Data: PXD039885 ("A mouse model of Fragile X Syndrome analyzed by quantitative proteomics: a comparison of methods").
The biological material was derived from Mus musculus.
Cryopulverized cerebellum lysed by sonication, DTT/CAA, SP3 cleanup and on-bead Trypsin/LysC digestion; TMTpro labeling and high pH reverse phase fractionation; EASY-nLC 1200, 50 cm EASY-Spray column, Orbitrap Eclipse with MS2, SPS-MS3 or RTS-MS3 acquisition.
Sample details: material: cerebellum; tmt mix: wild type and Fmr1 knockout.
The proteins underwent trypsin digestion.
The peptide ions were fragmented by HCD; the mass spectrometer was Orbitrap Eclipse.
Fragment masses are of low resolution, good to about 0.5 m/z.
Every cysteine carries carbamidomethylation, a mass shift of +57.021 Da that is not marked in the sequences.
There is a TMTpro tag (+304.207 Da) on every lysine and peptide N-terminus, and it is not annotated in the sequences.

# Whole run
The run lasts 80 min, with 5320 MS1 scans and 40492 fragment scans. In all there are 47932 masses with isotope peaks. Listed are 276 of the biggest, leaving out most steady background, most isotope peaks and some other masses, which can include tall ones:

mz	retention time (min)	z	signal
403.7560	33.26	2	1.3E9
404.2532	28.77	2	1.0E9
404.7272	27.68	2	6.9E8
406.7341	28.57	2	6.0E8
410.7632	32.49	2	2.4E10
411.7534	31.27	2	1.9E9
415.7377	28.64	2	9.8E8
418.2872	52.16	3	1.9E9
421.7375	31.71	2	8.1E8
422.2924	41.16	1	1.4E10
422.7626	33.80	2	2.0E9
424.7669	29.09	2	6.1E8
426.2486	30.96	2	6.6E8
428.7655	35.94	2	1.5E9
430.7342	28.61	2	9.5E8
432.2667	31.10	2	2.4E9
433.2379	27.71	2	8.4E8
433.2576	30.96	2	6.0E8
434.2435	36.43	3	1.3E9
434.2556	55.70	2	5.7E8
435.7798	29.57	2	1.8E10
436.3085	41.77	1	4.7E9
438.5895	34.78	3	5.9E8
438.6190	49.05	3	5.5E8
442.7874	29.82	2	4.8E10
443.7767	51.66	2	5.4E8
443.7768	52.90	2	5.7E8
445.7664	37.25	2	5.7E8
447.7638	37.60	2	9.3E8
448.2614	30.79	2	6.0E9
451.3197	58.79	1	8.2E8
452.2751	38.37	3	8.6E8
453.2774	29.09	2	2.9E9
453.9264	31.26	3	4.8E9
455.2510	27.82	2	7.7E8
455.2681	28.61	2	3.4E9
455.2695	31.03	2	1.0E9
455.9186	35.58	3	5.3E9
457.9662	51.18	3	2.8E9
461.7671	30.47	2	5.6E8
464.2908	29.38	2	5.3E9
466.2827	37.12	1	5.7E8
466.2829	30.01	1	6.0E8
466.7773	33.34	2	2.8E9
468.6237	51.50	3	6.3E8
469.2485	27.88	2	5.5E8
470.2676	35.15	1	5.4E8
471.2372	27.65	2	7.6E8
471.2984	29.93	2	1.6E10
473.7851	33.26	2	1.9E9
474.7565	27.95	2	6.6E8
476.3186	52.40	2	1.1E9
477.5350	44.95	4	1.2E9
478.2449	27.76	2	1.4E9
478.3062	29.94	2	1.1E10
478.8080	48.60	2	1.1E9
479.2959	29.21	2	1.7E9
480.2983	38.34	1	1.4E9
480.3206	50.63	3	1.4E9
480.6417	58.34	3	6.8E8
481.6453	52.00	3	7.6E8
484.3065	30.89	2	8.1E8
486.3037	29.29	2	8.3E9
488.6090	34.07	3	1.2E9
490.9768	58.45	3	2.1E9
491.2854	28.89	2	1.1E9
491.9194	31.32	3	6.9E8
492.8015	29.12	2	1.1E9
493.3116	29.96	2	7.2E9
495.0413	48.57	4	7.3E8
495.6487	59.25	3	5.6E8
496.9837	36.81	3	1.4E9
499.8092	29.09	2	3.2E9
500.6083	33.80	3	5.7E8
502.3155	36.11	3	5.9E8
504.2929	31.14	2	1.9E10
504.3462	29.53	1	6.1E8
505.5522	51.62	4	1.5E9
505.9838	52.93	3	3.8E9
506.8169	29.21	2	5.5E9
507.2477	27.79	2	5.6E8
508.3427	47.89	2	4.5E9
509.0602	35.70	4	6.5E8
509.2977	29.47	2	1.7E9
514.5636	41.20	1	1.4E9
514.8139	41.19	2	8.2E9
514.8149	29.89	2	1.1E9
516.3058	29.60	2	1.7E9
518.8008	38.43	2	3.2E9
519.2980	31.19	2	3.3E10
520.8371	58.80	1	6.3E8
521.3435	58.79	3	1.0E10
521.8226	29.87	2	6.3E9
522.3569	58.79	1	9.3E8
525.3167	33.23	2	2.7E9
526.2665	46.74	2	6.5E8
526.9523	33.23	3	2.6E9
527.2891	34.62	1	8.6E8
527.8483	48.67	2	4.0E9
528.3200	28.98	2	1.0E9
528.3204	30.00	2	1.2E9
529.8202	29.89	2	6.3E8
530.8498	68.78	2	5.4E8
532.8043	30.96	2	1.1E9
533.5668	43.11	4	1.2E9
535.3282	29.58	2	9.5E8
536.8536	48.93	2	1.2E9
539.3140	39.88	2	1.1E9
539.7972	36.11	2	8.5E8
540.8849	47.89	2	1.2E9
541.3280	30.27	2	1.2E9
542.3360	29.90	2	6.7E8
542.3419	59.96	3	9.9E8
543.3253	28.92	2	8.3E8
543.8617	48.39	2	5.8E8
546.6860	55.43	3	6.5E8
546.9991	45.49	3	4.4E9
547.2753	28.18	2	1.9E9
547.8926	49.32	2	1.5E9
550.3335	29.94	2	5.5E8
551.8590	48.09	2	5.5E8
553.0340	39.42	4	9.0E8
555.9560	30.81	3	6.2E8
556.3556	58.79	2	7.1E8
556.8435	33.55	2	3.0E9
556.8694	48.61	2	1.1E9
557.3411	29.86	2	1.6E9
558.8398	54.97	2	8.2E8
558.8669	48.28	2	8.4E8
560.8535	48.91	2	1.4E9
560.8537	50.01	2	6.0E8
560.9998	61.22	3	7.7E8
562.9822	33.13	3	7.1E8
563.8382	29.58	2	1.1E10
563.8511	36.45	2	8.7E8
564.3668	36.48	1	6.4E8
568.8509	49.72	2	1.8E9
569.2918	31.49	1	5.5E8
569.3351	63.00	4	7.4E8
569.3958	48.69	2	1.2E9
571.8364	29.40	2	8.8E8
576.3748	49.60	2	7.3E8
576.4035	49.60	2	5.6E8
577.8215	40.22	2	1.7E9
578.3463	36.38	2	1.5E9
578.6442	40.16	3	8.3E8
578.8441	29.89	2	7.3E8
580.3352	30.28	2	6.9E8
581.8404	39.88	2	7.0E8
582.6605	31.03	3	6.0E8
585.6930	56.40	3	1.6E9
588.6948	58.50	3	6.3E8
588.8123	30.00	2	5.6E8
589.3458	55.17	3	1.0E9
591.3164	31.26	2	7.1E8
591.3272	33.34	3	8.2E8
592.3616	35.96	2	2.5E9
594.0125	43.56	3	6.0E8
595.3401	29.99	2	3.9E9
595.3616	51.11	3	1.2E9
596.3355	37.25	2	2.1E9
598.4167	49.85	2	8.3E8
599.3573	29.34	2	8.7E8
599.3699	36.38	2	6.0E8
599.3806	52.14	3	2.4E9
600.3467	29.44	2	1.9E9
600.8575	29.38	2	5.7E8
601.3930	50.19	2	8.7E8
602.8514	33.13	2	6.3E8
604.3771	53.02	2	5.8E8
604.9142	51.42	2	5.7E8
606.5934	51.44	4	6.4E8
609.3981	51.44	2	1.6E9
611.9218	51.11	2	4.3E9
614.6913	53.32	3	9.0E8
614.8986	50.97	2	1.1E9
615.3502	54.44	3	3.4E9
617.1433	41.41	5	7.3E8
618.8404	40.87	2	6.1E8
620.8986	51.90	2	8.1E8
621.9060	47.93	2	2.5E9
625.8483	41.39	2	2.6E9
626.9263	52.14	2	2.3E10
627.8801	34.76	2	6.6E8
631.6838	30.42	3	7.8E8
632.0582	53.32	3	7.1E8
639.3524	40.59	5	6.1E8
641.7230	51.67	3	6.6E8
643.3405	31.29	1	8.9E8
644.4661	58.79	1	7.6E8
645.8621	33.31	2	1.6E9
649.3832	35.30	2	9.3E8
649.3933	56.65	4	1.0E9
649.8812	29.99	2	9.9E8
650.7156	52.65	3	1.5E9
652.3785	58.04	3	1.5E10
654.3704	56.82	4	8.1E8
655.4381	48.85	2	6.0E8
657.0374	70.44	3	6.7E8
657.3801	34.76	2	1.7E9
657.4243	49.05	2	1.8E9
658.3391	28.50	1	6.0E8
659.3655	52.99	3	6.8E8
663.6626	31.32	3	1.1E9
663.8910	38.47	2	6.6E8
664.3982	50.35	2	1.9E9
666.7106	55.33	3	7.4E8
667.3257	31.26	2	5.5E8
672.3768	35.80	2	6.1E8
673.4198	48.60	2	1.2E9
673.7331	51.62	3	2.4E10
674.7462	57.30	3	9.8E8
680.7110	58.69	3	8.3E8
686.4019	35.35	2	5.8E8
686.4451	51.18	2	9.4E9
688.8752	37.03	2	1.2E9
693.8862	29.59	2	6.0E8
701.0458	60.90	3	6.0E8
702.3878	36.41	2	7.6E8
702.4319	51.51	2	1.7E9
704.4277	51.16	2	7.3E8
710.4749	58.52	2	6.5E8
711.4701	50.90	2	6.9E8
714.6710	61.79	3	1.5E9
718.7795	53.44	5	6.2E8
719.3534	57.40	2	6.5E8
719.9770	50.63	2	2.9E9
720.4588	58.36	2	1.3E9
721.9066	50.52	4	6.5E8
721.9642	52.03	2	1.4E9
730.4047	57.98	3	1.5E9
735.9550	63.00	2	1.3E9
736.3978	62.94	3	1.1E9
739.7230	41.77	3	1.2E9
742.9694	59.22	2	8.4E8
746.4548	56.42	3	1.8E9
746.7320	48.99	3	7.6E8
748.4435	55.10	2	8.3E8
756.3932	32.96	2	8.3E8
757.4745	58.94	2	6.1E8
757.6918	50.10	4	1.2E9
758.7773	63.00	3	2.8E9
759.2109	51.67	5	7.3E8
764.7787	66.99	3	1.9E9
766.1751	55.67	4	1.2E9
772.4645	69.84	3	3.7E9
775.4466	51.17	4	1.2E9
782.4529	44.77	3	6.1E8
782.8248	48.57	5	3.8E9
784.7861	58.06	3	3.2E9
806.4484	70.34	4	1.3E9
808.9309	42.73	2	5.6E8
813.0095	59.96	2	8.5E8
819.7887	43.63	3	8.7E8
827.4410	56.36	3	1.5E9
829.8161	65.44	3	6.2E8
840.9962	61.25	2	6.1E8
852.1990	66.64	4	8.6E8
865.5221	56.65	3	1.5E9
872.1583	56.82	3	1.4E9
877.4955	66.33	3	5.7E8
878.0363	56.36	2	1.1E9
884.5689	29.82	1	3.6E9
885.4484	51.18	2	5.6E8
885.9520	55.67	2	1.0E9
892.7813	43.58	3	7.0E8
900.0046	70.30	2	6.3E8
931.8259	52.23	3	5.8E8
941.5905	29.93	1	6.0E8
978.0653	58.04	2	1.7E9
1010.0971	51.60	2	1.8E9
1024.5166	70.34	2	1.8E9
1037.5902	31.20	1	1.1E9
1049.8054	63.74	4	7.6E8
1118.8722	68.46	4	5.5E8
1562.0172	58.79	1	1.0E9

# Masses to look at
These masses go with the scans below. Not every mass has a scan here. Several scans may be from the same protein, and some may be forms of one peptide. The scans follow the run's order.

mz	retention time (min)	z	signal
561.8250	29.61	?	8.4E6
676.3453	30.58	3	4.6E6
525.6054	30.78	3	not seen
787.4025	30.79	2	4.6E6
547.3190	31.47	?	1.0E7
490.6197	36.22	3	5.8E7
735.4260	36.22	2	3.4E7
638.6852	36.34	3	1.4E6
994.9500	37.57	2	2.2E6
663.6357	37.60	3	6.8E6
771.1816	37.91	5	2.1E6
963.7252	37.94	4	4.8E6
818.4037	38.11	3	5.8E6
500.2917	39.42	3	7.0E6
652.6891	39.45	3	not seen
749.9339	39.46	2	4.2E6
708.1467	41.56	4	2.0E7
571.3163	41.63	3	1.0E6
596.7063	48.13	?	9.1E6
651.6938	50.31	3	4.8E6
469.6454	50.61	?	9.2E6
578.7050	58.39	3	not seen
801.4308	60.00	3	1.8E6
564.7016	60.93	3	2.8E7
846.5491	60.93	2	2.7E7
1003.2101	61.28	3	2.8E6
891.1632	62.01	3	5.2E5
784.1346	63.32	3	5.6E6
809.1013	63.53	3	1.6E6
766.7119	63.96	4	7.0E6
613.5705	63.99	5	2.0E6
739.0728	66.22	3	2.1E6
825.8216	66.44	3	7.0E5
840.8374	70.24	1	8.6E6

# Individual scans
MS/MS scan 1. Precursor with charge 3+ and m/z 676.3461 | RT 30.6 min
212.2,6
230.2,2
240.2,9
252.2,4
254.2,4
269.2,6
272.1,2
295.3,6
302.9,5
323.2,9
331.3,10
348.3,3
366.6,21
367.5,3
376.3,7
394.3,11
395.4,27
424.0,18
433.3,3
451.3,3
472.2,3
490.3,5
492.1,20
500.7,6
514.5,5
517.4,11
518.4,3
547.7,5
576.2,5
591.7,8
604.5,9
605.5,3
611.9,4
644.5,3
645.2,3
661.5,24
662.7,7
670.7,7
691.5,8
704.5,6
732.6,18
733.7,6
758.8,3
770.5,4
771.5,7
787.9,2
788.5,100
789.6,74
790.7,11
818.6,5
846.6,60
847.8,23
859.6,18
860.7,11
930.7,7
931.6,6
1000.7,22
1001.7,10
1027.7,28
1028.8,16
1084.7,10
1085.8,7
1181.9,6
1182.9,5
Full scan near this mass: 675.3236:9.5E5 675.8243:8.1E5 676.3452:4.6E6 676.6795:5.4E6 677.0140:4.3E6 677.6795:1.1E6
Marked peaks:
y5 517.4
y7 691.5
y8 788.5
y9 859.6
y10 930.7
y11 1027.7
y11 2+ 514.5
y12 1084.7
y13 1181.9
y13 2+ 591.7
b1 376.3
b3 490.3
b6 661.5
b7 732.6
b9 846.6
b9 2+ 424.0
b11 1000.7
y8-H2O 770.5
b11-H2O 2+ 492.1
y6 or b5 604.5
y5 M+1 518.4
b6 M+1 662.7
b7 M+1 733.7
b9 M+1 847.8
y9 M+1 860.7
b11 M+1 1001.7
y11 M+1 1028.8
y12 M+1 1085.8
y13 M+1 1182.9
Ranking: {"AGGGGGAGGPGPAAPSSPSSAR": "99%"}
Protein: ubiquitinyl hydrolase 1 (Usp31, E9Q6Y8)

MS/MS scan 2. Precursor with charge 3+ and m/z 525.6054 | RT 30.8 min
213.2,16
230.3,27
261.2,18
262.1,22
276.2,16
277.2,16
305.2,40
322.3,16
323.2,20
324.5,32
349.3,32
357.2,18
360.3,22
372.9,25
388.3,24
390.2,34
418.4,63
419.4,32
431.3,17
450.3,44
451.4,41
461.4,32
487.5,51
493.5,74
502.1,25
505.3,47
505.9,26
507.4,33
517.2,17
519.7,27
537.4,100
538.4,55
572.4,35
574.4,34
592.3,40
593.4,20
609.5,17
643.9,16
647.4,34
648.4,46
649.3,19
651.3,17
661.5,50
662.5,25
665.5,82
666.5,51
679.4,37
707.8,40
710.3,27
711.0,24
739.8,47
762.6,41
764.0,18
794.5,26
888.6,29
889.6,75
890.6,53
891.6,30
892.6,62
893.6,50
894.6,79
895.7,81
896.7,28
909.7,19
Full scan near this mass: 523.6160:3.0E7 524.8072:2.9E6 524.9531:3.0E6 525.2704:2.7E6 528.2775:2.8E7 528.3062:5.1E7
Marked peaks:
y2 262.1
y3 349.3
y4 450.3
y5 537.4
y6 665.5
y7 794.5
y8 895.7
b1 418.4
b2 505.3
b3 592.3
b4 679.4
b6 909.7
b3 M+1 593.4
y8 M+1 896.7
Ranking: {"LSSSTEQSTSSR with an M+1 precursor": "99%"}
Protein: Segment polarity protein dishevelled homolog DVL-1 (Dvl1, P51141)

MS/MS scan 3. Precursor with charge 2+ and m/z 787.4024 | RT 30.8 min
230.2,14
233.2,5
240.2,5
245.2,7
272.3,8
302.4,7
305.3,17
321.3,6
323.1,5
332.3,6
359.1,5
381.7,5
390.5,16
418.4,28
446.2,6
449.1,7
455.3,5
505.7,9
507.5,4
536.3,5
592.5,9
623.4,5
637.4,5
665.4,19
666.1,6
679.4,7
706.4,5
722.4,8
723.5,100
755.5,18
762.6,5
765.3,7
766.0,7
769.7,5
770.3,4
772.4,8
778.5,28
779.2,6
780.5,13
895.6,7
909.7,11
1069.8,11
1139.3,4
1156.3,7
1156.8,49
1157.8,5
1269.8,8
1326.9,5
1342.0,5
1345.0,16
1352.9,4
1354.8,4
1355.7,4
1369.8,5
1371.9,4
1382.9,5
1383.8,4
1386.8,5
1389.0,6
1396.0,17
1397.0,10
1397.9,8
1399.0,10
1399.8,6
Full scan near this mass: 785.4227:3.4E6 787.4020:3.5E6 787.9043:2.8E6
Marked peaks:
y6 665.4
y8 895.6
y10 1069.8
y11 1156.8
b1 418.4
b2 505.7
b3 592.5
b4 679.4
b5 780.5
b6 909.7
y3-NH3 332.3
b5-H2O 762.6
b11-NH3 1382.9
a1 390.5
a11 1371.9
prec-H2O 2+ 778.5
y11 M+1 1157.8
b11-NH3 M+1 1383.8
Ranking: {"LSSSTEQSTSSR": "99%"}
Protein: Segment polarity protein dishevelled homolog DVL-1 (Dvl1, P51141)

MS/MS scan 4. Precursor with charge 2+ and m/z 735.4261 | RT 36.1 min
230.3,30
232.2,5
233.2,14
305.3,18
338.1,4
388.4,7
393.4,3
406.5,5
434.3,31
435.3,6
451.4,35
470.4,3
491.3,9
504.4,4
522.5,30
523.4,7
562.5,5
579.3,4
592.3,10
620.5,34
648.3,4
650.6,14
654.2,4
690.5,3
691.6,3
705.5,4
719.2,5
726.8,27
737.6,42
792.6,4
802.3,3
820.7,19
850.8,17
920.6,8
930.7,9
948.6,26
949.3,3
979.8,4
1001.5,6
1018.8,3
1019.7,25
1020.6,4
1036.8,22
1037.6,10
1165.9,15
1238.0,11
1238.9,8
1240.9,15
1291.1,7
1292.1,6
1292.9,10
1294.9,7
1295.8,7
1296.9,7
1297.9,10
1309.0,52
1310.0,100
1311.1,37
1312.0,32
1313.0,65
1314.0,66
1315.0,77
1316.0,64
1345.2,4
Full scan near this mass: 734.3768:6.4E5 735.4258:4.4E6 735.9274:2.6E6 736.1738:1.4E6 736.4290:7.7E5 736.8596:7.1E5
Marked peaks:
y1 451.4
y2 522.5
y3 650.6
y4 737.6
y5 850.8
y6 979.8
y7 1036.8
b1 434.3
b2 491.3
b3 620.5
b5 820.7
b6 948.6
b7 1019.7
y7-H2O 1018.8
b6-H2O 930.7
a1 406.5
a4 705.5
a5 792.6
a6 920.6
prec-H2O 2+ 726.8
b1 M+1 435.3
y2 M+1 523.4
b7 M+1 1020.6
y7 M+1 1037.6
Ranking: {"EGELSQAK": "99%"}
Protein: A-kinase anchor protein 5 (Akap5, D3YVF0)

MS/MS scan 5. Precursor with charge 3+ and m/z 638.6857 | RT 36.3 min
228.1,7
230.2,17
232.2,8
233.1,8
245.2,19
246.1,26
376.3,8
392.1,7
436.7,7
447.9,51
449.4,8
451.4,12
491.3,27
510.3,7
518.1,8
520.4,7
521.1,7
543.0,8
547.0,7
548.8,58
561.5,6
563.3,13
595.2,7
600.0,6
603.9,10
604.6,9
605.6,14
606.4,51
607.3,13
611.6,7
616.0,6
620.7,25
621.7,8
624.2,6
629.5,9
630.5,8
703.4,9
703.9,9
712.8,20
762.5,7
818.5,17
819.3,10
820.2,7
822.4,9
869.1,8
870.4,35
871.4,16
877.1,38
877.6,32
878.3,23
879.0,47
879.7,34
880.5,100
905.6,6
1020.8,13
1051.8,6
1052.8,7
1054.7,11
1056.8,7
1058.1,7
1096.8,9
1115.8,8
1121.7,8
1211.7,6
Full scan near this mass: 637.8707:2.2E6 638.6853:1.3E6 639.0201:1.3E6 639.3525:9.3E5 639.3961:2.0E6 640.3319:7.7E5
Marked peaks:
y5 2+ 447.9
y7 1096.8
y7 2+ 548.8
y8 1211.7
y8 2+ 606.4
y10 2+ 712.8
b1 376.3
b2 491.3
b4 703.4
b5 818.5
b6 905.6
b8 1121.7
b8 2+ 561.5
b11 2+ 870.4
Ranking: {"ADIVDSDTAKDR": "99%"}
Protein: Bridge-like lipid transfer protein family member 1 (Bltp1, A2AAE1)

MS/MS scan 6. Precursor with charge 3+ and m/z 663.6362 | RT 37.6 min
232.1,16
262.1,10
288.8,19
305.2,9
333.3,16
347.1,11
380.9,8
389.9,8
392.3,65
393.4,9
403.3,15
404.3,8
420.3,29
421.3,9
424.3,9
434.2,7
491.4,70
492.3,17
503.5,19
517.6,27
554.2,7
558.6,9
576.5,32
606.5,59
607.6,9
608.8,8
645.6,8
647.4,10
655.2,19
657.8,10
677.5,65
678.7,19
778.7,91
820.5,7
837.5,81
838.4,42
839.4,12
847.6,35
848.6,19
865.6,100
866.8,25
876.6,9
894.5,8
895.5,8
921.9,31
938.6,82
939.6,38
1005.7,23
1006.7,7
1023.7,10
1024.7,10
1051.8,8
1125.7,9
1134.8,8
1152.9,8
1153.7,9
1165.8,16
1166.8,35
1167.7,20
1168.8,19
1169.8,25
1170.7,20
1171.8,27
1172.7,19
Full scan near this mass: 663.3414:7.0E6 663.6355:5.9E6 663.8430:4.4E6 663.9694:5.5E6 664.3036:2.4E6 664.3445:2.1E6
Marked peaks:
y2 232.1
y3 333.3
y4 420.3
y5 491.4
y7 677.5
y8 837.5
y9 938.6
b1 392.3
b3 576.5
b5 778.7
b6 865.6
b7 1051.8
b8 1152.9
y4-NH3 403.3
y10-H2O 2+ 554.2
b3-H2O 558.6
b4-H2O 645.6
b6-H2O 847.6
y6 or y11 2+ 606.5
prec-H2O 3+ 657.8
b1 M+1 393.4
y4 M+1 421.3
y5 M+1 492.3
y8 M+1 838.4
b6-H2O M+1 848.6
b6 M+1 866.8
y9 M+1 939.6
Ranking: {"SPSSDSWTCADASTGR": "99%"}
Protein: ADP-ribosylation factor GTPase-activating protein 1 (Arfgap1, Q9EPJ9)

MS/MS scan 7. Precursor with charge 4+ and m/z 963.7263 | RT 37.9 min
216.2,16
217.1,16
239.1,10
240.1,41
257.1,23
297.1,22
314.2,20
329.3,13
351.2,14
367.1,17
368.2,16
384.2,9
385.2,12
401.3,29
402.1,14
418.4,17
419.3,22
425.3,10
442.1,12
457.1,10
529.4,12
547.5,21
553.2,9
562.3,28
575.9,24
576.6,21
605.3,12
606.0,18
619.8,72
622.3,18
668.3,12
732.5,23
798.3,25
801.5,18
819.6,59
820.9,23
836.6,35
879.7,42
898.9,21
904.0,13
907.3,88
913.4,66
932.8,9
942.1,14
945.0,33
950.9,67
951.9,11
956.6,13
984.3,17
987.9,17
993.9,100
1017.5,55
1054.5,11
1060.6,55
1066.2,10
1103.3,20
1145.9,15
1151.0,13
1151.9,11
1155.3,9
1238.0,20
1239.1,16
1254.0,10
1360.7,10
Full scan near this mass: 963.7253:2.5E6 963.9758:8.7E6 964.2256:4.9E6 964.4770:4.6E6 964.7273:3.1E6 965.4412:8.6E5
Marked peaks:
y4 419.3
b1 418.4
b4 732.5
b5 819.6
b8 1151.0
b9 2+ 619.8
b10 2+ 668.3
b12 2+ 932.8
b18 2+ 1254.0
b18 3+ 836.6
b21 3+ 950.9
y2-H2O 216.2
y4-H2O 401.3
b5-H2O 801.5
y5-H2O or b2-H2O 529.4
b2 or y5 547.5
b8 M+1 1151.9
Ranking: {"LEGQSPPHSPPKGPEEDDETIQAEQQQGQS": "90%"}
Protein: Evolutionarily conserved signaling intermediate in Toll pathway, mitochondrial (Ecsit, Q9QZH6)

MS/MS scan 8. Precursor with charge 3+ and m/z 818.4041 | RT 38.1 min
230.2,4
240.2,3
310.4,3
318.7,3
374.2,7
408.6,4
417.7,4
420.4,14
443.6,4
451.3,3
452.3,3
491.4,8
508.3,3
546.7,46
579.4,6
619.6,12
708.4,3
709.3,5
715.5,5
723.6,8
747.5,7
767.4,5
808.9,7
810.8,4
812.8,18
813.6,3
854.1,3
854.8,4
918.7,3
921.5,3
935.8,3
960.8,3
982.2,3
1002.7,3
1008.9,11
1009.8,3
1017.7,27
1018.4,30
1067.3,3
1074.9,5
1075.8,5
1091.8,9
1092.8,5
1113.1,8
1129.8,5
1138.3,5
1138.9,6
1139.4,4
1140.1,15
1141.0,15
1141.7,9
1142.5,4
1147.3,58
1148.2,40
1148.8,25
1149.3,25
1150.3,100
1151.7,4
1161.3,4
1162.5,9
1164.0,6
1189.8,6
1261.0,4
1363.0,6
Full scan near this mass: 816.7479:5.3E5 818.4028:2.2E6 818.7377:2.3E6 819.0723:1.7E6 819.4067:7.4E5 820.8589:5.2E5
Marked peaks:
y3 451.3
y4 579.4
y5 708.4
y8 1091.8
y8 2+ 546.7
y12 2+ 723.6
y14 2+ 810.8
y15 2+ 854.1
y17 2+ 982.2
y18 2+ 1017.7
b1 420.4
b2 491.4
b3 619.6
b4 747.5
b6 921.5
b11 1363.0
b17 2+ 1075.8
b18 2+ 1140.1
a9 1148.8
y18-H2O 2+ or b7 1008.9
prec-H2O 3+ 812.8
y8 M+1 1092.8
Ranking: {"DAQQSSSPAADNLREQFER": "99%"}
Protein: Ubiquitin conjugation factor E4 A (Ube4a, E9Q735)

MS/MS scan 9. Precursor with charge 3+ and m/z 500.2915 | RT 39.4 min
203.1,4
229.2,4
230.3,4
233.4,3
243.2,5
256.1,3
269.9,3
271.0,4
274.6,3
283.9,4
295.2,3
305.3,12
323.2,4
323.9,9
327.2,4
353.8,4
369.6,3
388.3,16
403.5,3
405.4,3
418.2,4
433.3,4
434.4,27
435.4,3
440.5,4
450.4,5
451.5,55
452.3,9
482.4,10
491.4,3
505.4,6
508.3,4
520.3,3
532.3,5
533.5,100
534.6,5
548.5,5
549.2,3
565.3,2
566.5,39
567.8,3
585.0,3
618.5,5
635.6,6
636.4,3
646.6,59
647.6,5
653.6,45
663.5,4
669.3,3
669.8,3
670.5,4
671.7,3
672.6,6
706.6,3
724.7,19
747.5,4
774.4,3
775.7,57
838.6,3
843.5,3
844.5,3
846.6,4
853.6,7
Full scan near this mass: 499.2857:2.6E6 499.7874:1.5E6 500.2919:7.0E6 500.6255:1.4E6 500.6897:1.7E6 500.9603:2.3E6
Marked peaks:
y1 451.5
y2 566.5
y3 653.6
y4 724.7
y5 853.6
b1 434.4
b3 646.6
b3 2+ 323.9
b4 775.7
b4 2+ 388.3
b5 846.6
a2 505.4
a3 618.5
b2 or y7 2+ 533.5
b1 M+1 435.4
y1 M+1 452.3
b3 M+1 647.6
Ranking: {"EVIEASDK": "99%"}
Protein: Serine/threonine-protein kinase PRP4 homolog (Prp4k, Q61136)

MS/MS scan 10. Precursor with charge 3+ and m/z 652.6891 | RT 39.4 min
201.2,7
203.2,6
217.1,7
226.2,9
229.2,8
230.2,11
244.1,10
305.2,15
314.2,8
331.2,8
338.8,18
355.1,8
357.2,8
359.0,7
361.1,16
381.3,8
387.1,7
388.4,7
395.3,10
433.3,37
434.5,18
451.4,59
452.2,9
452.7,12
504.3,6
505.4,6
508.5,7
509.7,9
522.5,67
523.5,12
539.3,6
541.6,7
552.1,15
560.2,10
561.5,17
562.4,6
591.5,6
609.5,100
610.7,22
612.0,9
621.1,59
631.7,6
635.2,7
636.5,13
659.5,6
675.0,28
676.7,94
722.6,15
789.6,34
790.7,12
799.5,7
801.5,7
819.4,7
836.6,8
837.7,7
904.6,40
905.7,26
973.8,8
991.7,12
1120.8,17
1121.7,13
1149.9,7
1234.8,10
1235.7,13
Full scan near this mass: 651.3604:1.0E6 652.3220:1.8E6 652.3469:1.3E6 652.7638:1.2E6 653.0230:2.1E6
Marked peaks:
y1 451.4
y2 522.5
y3 609.5
y3 2+ 305.2
y4 722.6
y5 836.6
b2 561.5
b3 676.7
b3 2+ 338.8
b4 789.6
b5 904.6
b6 991.7
b7 1120.8
b8 1234.8
y3-H2O 591.5
b3-NH3 659.5
b7-H2O 2+ 552.1
b1 or y1-H2O 433.3
y2 M+1 523.5
b2 M+1 562.4
y3 M+1 610.7
b4 M+1 790.7
b5 M+1 905.7
b7 M+1 1121.7
Ranking: {"QQDIDSENLSAK": "99%"}
Protein: N-alpha-acetyltransferase 16, NatA auxiliary subunit (Naa16, Q9DBB4)

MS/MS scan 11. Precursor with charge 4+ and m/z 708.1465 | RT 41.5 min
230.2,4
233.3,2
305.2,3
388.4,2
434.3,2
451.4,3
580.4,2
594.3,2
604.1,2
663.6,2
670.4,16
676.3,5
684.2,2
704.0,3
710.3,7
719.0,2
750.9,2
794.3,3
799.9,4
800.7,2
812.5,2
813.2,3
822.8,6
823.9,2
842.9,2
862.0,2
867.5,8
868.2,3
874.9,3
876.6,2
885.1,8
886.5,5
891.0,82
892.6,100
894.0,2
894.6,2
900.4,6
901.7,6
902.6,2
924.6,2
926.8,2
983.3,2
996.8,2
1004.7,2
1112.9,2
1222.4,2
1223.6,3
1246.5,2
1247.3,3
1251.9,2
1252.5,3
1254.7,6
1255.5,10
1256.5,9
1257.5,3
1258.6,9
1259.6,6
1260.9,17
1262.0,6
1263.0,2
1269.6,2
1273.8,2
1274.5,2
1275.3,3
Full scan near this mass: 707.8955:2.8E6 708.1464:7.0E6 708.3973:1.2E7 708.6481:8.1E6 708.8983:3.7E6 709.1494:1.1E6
Marked peaks:
y1 451.4
y2 580.4
Ranking: {"ELEEKEQERLDIEEK": "90%"}
Protein: Kinesin-like protein KIF3A (Kif3a, P28741)

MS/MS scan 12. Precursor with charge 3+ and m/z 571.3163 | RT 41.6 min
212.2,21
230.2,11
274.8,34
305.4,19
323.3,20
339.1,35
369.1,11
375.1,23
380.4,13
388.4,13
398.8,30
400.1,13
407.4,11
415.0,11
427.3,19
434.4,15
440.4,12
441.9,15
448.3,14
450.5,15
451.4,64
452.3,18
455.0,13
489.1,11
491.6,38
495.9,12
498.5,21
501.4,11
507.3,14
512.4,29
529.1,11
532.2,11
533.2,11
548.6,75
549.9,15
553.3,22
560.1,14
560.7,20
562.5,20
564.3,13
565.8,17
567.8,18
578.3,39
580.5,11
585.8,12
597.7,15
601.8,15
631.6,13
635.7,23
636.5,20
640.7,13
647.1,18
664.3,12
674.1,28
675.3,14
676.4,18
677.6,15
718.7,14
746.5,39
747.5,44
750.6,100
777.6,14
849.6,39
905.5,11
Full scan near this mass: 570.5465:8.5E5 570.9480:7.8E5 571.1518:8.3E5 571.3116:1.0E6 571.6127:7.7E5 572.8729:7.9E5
Marked peaks:
y1 451.4
y2 548.6
y2 2+ 274.8
y3 635.7
y4 750.6
b2 507.3
b5 849.6
b9 2+ 631.6
y1-NH3 434.4
prec-H2O 3+ 565.8
y1 M+1 452.3
Ranking: {"SDENVLDSPK": "99%"}
Protein: Bridge-like lipid transfer protein family member 1 (Bltp1, A2AAE1)

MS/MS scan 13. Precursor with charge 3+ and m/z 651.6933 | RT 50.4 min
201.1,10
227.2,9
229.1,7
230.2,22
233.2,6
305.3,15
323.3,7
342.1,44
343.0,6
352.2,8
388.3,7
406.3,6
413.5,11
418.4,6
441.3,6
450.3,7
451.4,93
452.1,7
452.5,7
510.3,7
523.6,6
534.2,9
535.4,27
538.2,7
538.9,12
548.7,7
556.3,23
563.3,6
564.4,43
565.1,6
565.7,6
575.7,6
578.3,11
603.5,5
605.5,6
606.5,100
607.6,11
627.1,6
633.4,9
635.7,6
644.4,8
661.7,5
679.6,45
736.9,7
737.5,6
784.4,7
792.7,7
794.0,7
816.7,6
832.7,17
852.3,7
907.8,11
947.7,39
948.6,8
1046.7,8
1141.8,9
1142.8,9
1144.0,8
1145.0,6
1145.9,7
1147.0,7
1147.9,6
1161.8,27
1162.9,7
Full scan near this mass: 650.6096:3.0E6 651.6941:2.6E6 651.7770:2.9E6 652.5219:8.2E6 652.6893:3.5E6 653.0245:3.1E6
Marked peaks:
y1 451.4
y2 564.4
y3 679.6
y4 792.7
y5 907.8
b1 406.3
b2 535.4
b3 606.5
b5 832.7
b6 947.7
b7 1046.7
b8 1161.8
a3 578.3
b3 M+1 607.6
b6 M+1 948.6
b8 M+1 1162.9
Ranking: {"TEAPEDVDLDLK": "99%"}
Protein: LIM domain and actin-binding protein 1 (Lima1, Q9ERG0)

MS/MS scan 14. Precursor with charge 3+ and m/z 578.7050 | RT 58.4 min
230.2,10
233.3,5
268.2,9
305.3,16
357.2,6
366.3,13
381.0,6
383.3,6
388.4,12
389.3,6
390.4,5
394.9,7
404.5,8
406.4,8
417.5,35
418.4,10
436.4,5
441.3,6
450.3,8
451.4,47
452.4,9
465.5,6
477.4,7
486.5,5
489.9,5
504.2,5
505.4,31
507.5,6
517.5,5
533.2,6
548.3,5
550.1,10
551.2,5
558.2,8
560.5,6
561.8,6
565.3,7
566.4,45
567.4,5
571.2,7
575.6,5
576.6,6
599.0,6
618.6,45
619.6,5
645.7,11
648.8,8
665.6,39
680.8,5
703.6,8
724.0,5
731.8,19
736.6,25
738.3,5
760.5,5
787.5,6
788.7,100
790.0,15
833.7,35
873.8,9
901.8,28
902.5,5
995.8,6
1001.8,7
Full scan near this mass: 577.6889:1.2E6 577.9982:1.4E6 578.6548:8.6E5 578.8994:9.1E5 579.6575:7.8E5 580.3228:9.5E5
Marked peaks:
y1 451.4
y2 566.4
y3 665.6
y4 736.6
y5 833.7
y5 2+ 417.5
b1 406.4
b2 505.4
b3 618.6
b5 788.7
b5 2+ 394.9
b6 901.8
y8-H2O 2+ 550.1
a6 873.8
y1 M+1 452.4
y2 M+1 567.4
b3 M+1 619.6
Ranking: {"TVILGLPAVDK": "99%"}
Protein: Pecanex-like protein 4 (Pcnx4, Q3UVY5)

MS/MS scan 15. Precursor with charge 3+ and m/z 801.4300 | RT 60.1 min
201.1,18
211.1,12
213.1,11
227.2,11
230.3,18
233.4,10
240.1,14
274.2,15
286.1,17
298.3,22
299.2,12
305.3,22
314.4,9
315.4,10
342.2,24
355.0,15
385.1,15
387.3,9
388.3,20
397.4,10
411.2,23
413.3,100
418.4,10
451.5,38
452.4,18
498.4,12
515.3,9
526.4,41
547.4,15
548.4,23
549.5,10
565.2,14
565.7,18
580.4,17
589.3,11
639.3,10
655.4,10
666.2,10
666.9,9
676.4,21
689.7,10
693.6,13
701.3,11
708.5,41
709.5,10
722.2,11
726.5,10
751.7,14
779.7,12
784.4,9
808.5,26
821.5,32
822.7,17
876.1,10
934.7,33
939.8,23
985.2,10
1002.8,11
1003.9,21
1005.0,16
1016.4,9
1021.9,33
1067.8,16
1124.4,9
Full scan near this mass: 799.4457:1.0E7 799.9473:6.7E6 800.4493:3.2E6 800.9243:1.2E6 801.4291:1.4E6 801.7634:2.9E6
Marked peaks:
y1 451.5
y3 693.6
y4 808.5
y6 1067.8
b2 580.4
b3 708.5
b4 821.5
b5 934.7
b6 1021.9
y2-H2O 547.4
y2-NH3 548.4
y2-NH3 M+1 549.5
b3 M+1 709.5
Ranking: {"FQQILSWQQMDQNK": "99%"}
Protein: E3 ubiquitin-protein ligase LRSAM1 (Lrsam1, Q80ZI6)

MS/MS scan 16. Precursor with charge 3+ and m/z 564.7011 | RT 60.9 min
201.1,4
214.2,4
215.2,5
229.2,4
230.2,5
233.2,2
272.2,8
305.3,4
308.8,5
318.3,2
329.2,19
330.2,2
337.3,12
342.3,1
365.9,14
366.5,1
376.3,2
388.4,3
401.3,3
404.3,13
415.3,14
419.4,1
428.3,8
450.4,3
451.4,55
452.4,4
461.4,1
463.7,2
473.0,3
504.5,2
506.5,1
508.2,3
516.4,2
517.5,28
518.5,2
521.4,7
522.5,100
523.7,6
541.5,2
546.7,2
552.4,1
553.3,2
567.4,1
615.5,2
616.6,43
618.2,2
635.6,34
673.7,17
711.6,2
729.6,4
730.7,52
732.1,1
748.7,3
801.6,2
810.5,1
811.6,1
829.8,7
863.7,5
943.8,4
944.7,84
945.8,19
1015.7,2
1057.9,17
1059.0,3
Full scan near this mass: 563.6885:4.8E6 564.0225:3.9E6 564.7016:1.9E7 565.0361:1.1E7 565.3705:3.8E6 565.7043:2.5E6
Marked peaks:
y1 451.4
y2 522.5
y3 635.6
y4 748.7
y5 863.7
b1 404.3
b2 517.5
b3 616.6
b4 673.7
b4 2+ 337.3
b5 2+ 365.9
b6 829.8
b6 2+ 415.3
b7 944.7
b8 1057.9
b5 or y4-H2O 730.7
y1 M+1 452.4
b2 M+1 518.5
b7 M+1 945.8
b8 M+1 1059.0
Ranking: {"VIVGGVDLLAK": "99%"}
Protein: Kinesin-like protein KIF3A (Kif3a, P28741)

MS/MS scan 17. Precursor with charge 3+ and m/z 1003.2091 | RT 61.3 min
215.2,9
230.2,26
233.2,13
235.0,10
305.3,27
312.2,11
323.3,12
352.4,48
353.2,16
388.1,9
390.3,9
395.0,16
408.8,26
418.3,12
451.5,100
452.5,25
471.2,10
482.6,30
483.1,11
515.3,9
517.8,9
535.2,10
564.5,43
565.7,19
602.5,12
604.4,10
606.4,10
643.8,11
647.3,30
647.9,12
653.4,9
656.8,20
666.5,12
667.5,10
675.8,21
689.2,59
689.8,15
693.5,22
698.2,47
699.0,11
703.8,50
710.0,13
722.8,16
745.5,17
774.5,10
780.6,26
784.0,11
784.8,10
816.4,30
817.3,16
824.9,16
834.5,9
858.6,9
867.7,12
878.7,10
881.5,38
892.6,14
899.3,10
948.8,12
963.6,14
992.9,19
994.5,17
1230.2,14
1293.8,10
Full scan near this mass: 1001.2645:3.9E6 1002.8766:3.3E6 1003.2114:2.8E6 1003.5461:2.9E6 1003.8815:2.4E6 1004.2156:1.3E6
Marked peaks:
y1 451.5
y2 564.5
y3 693.5
y4 780.6
y5 881.5
y6 994.5
b3 2+ 352.4
b4 816.4
b4 2+ 408.8
b5 963.6
b5 2+ 482.6
b8 1293.8
b8 2+ 647.3
b9 2+ 698.2
b10-H2O 2+ 745.5
b4 M+1 817.3
Ranking: {"FHNIM[Oxidation]SNETIGTLSFLTSEIK with an M+1 precursor": "99%"}
Protein: Ubiquitin conjugation factor E4 A (Ube4a, E9Q735)

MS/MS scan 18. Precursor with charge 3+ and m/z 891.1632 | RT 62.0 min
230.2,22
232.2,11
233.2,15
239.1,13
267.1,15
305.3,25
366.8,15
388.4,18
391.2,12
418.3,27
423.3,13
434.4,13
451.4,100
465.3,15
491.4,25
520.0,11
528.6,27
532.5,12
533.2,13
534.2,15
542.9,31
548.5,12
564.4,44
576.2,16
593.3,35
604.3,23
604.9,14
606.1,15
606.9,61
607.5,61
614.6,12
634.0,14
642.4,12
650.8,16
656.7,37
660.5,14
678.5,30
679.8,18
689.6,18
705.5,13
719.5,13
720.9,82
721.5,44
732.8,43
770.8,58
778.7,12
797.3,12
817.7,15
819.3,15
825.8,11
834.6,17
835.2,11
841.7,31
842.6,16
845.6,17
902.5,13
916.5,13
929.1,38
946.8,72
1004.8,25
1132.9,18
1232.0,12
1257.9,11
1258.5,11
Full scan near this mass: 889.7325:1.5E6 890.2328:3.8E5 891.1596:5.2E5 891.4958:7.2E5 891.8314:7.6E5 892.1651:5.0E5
Marked peaks:
y1 451.4
y2 564.4
y3 678.5
y4 841.7
y5 1004.8
y6 1132.9
y7 1232.0
b1 491.4
b3 732.8
b4 845.6
b5 946.8
b7 2+ 606.9
b8 2+ 656.7
b9 2+ 720.9
b10 2+ 770.8
b11 2+ 834.6
y1-NH3 434.4
y3-H2O 660.5
b11-H2O 2+ 825.8
a4 817.7
y4 M+1 842.6
Ranking: {"WLQLTHEVEVQYYNIK": "99%"}
Protein: Stromal interaction molecule 1 (Stim1, P70302) (or a close relative)

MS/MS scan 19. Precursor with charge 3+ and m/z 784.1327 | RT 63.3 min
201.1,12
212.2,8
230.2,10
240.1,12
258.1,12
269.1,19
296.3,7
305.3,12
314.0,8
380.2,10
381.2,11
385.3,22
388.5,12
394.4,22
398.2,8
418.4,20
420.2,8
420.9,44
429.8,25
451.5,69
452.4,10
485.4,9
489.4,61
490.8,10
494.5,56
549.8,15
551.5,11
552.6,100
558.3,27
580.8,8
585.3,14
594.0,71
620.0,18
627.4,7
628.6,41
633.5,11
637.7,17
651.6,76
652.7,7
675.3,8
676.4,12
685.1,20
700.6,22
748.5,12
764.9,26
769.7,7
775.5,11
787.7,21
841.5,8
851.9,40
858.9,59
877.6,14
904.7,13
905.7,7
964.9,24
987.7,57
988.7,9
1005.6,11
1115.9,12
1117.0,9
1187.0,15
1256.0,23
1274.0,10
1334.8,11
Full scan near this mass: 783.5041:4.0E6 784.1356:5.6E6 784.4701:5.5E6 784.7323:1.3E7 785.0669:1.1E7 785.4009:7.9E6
Marked peaks:
y1 451.5
y2 552.6
y3 651.6
y5 851.9
y6 964.9
b1 418.4
b2 489.4
b4 700.6
b5 787.7
b6 858.9
b7 987.7
b7 2+ 494.5
b8 1115.9
b9 2+ 594.0
b10 2+ 637.7
y3-H2O 633.5
b5-H2O 769.7
b10-H2O 2+ 628.6
b11-H2O 2+ 685.1
y1 M+1 452.4
y3 M+1 652.7
b7 M+1 988.7
b8 M+1 1117.0
Ranking: {"LAPNSAEQASILSLVTK": "99%"}
Protein: Interleukin enhancer-binding factor 2 (Ilf2, Q9CXY6)

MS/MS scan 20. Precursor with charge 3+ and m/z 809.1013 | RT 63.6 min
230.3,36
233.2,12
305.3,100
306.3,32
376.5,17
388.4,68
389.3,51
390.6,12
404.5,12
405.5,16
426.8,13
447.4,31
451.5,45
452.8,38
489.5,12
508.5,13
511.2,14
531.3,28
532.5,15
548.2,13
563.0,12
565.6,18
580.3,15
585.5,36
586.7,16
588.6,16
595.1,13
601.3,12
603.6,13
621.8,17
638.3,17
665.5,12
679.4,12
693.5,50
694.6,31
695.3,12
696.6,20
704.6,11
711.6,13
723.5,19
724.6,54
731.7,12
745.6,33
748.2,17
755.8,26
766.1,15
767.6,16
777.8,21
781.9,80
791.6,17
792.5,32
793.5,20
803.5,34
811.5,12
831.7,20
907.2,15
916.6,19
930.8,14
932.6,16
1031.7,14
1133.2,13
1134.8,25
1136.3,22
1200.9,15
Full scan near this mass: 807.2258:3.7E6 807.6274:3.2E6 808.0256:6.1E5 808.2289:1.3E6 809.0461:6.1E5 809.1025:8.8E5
Marked peaks:
y5 585.5
y7 831.7
y8 930.8
y9 1031.7
y11 2+ 638.3
b2 565.6
b4 693.5
b5 792.5
b8-NH3 1134.8
prec-H2O 3+ 803.5
y5 M+1 586.7
b5 M+1 793.5
Ranking: {"FIGAVNNMDQTVM[Oxidation]VPSLLR": "99%"}
Protein: Mid1-interacting protein 1 (Mid1ip1, Q9CQ20)

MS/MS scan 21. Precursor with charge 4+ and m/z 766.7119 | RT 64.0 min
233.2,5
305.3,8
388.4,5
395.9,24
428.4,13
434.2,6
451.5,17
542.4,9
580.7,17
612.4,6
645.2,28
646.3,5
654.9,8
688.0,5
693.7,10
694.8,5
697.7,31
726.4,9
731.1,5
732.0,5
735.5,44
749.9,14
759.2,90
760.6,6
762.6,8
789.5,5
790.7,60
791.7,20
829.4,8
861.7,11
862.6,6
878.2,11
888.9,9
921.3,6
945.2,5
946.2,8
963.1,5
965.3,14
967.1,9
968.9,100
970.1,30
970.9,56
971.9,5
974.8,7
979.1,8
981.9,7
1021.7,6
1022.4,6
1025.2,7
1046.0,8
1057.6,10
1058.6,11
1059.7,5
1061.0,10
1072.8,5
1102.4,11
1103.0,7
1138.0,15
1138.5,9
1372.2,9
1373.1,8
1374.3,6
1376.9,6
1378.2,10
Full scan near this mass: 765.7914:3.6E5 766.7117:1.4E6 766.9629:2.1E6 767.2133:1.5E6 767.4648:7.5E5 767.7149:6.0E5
Marked peaks:
y1 451.5
y2 580.7
y3 693.7
y4 790.7
y4 2+ 395.9
y5 861.7
y6 974.8
y10 2+ 888.9
y11 2+ 946.2
b8 2+ 645.2
b11 2+ 981.9
b11 3+ 654.9
b12 2+ 1046.0
b12 3+ 697.7
b13 2+ 1102.4
b13 3+ 735.5
b14 2+ 1138.0
b14 3+ 759.2
prec-H2O 4+ 762.6
y3 M+1 694.8
y4 M+1 791.7
y5 M+1 862.6
Ranking: {"ELVERLEDLKQQLAPLEK": "99%"}
Protein: Calcium uniporter protein, mitochondrial (Mcu, Q3UMR5)

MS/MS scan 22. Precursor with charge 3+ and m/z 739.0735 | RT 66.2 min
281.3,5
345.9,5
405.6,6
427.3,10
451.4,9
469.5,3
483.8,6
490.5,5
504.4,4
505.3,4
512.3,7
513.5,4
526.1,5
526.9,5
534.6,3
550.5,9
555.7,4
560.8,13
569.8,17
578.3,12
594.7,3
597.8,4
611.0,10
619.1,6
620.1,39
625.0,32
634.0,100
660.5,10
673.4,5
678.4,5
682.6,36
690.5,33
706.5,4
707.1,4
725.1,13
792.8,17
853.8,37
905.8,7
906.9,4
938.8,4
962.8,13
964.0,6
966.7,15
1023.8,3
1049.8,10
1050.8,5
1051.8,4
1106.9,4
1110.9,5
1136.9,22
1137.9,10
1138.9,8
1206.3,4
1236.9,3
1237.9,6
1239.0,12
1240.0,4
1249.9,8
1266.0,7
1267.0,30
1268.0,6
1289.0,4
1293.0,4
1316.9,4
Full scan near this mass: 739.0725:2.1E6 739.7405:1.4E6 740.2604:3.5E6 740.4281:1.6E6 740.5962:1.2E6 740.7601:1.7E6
Marked peaks:
y4 534.6
y7 792.8
y8 905.8
y9 962.8
y10 1049.8
y11 1136.9
y12 1249.9
b2 490.5
b4 690.5
b5 853.8
b6 966.7
y6-H2O 660.5
b10-H2O 1293.0
a6 938.8
y8 M+1 906.9
y9 M+1 964.0
y10 M+1 1050.8
y11 M+1 1137.9
Ranking: {"NAAEYLLSSGINGSFLVR": "99%"}
Protein: Tyrosine-protein kinase ABL1 (Abl1, P00520)

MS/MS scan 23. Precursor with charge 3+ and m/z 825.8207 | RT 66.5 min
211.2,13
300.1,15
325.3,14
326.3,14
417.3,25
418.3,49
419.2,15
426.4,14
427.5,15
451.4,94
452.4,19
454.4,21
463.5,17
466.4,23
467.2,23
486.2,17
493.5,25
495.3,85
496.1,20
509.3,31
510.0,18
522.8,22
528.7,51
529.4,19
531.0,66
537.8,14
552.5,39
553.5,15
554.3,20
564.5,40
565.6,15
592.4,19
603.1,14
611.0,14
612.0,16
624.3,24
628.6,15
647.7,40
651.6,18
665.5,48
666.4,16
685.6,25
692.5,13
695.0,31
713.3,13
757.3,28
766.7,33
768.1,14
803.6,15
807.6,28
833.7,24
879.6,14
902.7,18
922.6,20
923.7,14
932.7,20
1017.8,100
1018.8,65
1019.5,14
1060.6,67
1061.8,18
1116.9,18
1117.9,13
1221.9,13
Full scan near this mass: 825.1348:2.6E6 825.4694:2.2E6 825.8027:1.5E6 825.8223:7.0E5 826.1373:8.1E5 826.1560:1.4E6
Marked peaks:
y1 451.4
y3 692.5
y4 807.6
y6 1017.8
y7 1116.9
b2 493.5
b4 665.5
b6 833.7
b7 932.7
b9 1060.6
b9 2+ 531.0
b10 2+ 624.3
y5-H2O 902.7
b3 or y2 564.5
y1 M+1 452.4
b4 M+1 666.4
y6 M+1 1018.8
b9 M+1 1061.8
y7 M+1 1117.9
Ranking: {"STATPAVGAWLVPIDQLK": "99%"}
Protein: Bridge-like lipid transfer protein family member 1 (Bltp1, A2AAE1)

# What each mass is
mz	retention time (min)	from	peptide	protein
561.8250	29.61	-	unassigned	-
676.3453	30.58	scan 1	AGGGGGAGGPGPAAPSSPSSAR	Usp31
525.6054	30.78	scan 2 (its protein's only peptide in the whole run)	LSSSTEQSTSSR with an M+1 precursor	Dvl1 (rests on one peptide)
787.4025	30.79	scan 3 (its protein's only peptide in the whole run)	LSSSTEQSTSSR	Dvl1 (rests on one peptide)
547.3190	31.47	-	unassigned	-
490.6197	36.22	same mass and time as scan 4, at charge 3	EGELSQAK	Akap5
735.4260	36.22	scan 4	EGELSQAK	Akap5
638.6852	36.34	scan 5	ADIVDSDTAKDR	Bltp1
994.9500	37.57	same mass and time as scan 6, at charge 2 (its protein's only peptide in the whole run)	SPSSDSWTCADASTGR	Arfgap1 (rests on one peptide)
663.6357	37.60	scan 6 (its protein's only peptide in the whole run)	SPSSDSWTCADASTGR	Arfgap1 (rests on one peptide)
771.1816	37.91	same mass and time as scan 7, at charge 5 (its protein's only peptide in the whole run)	LEGQSPPHSPPKGPEEDDETIQAEQQQGQS	Ecsit (rests on one peptide)
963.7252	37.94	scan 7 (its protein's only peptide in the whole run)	LEGQSPPHSPPKGPEEDDETIQAEQQQGQS	Ecsit (rests on one peptide)
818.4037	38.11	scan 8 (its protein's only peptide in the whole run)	DAQQSSSPAADNLREQFER	Ube4a (rests on one peptide)
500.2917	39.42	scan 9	EVIEASDK	Prp4k
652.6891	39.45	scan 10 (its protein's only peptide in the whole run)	QQDIDSENLSAK	Naa16 (rests on one peptide)
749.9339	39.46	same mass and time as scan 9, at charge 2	EVIEASDK	Prp4k
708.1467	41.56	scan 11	ELEEKEQERLDIEEK	Kif3a
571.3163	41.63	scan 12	SDENVLDSPK	Bltp1
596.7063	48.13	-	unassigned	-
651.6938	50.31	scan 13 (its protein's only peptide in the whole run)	TEAPEDVDLDLK	Lima1 (rests on one peptide)
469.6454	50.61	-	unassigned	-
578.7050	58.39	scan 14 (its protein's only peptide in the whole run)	TVILGLPAVDK	Pcnx4 (rests on one peptide)
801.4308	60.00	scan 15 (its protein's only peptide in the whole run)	FQQILSWQQMDQNK	Lrsam1 (rests on one peptide)
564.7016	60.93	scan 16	VIVGGVDLLAK	Kif3a
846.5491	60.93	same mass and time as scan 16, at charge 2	VIVGGVDLLAK	Kif3a
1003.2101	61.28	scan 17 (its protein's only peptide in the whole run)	FHNIM[Oxidation]SNETIGTLSFLTSEIK with an M+1 precursor	Ube4a (rests on one peptide)
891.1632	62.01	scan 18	WLQLTHEVEVQYYNIK	Stim1 (or a close relative)
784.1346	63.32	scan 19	LAPNSAEQASILSLVTK	Ilf2
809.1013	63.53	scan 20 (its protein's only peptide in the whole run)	FIGAVNNMDQTVM[Oxidation]VPSLLR	Mid1ip1 (rests on one peptide)
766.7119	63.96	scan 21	ELVERLEDLKQQLAPLEK	Mcu
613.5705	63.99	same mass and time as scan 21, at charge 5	ELVERLEDLKQQLAPLEK	Mcu
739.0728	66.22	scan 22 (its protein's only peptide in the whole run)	NAAEYLLSSGINGSFLVR	Abl1 (rests on one peptide)
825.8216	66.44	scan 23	STATPAVGAWLVPIDQLK	Bltp1
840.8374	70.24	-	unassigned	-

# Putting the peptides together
- Scans 5, 12 and 23: 3 peptides of Bridge-like lipid transfer protein family member 1 (Bltp1, A2AAE1). These scans cover residues 1348-1357, 2031-2048 and 2480-2491 of its 5005 residues.
- Scans 8 and 17: 2 peptides of Ubiquitin conjugation factor E4 A (Ube4a, E9Q735). These scans cover residues 545-563 and 807-827 of its 1028 residues.
- Scans 11 and 16: 2 peptides of Kinesin-like protein KIF3A (Kif3a, P28741). These scans cover residues 481-491 and 519-533 of its 701 residues.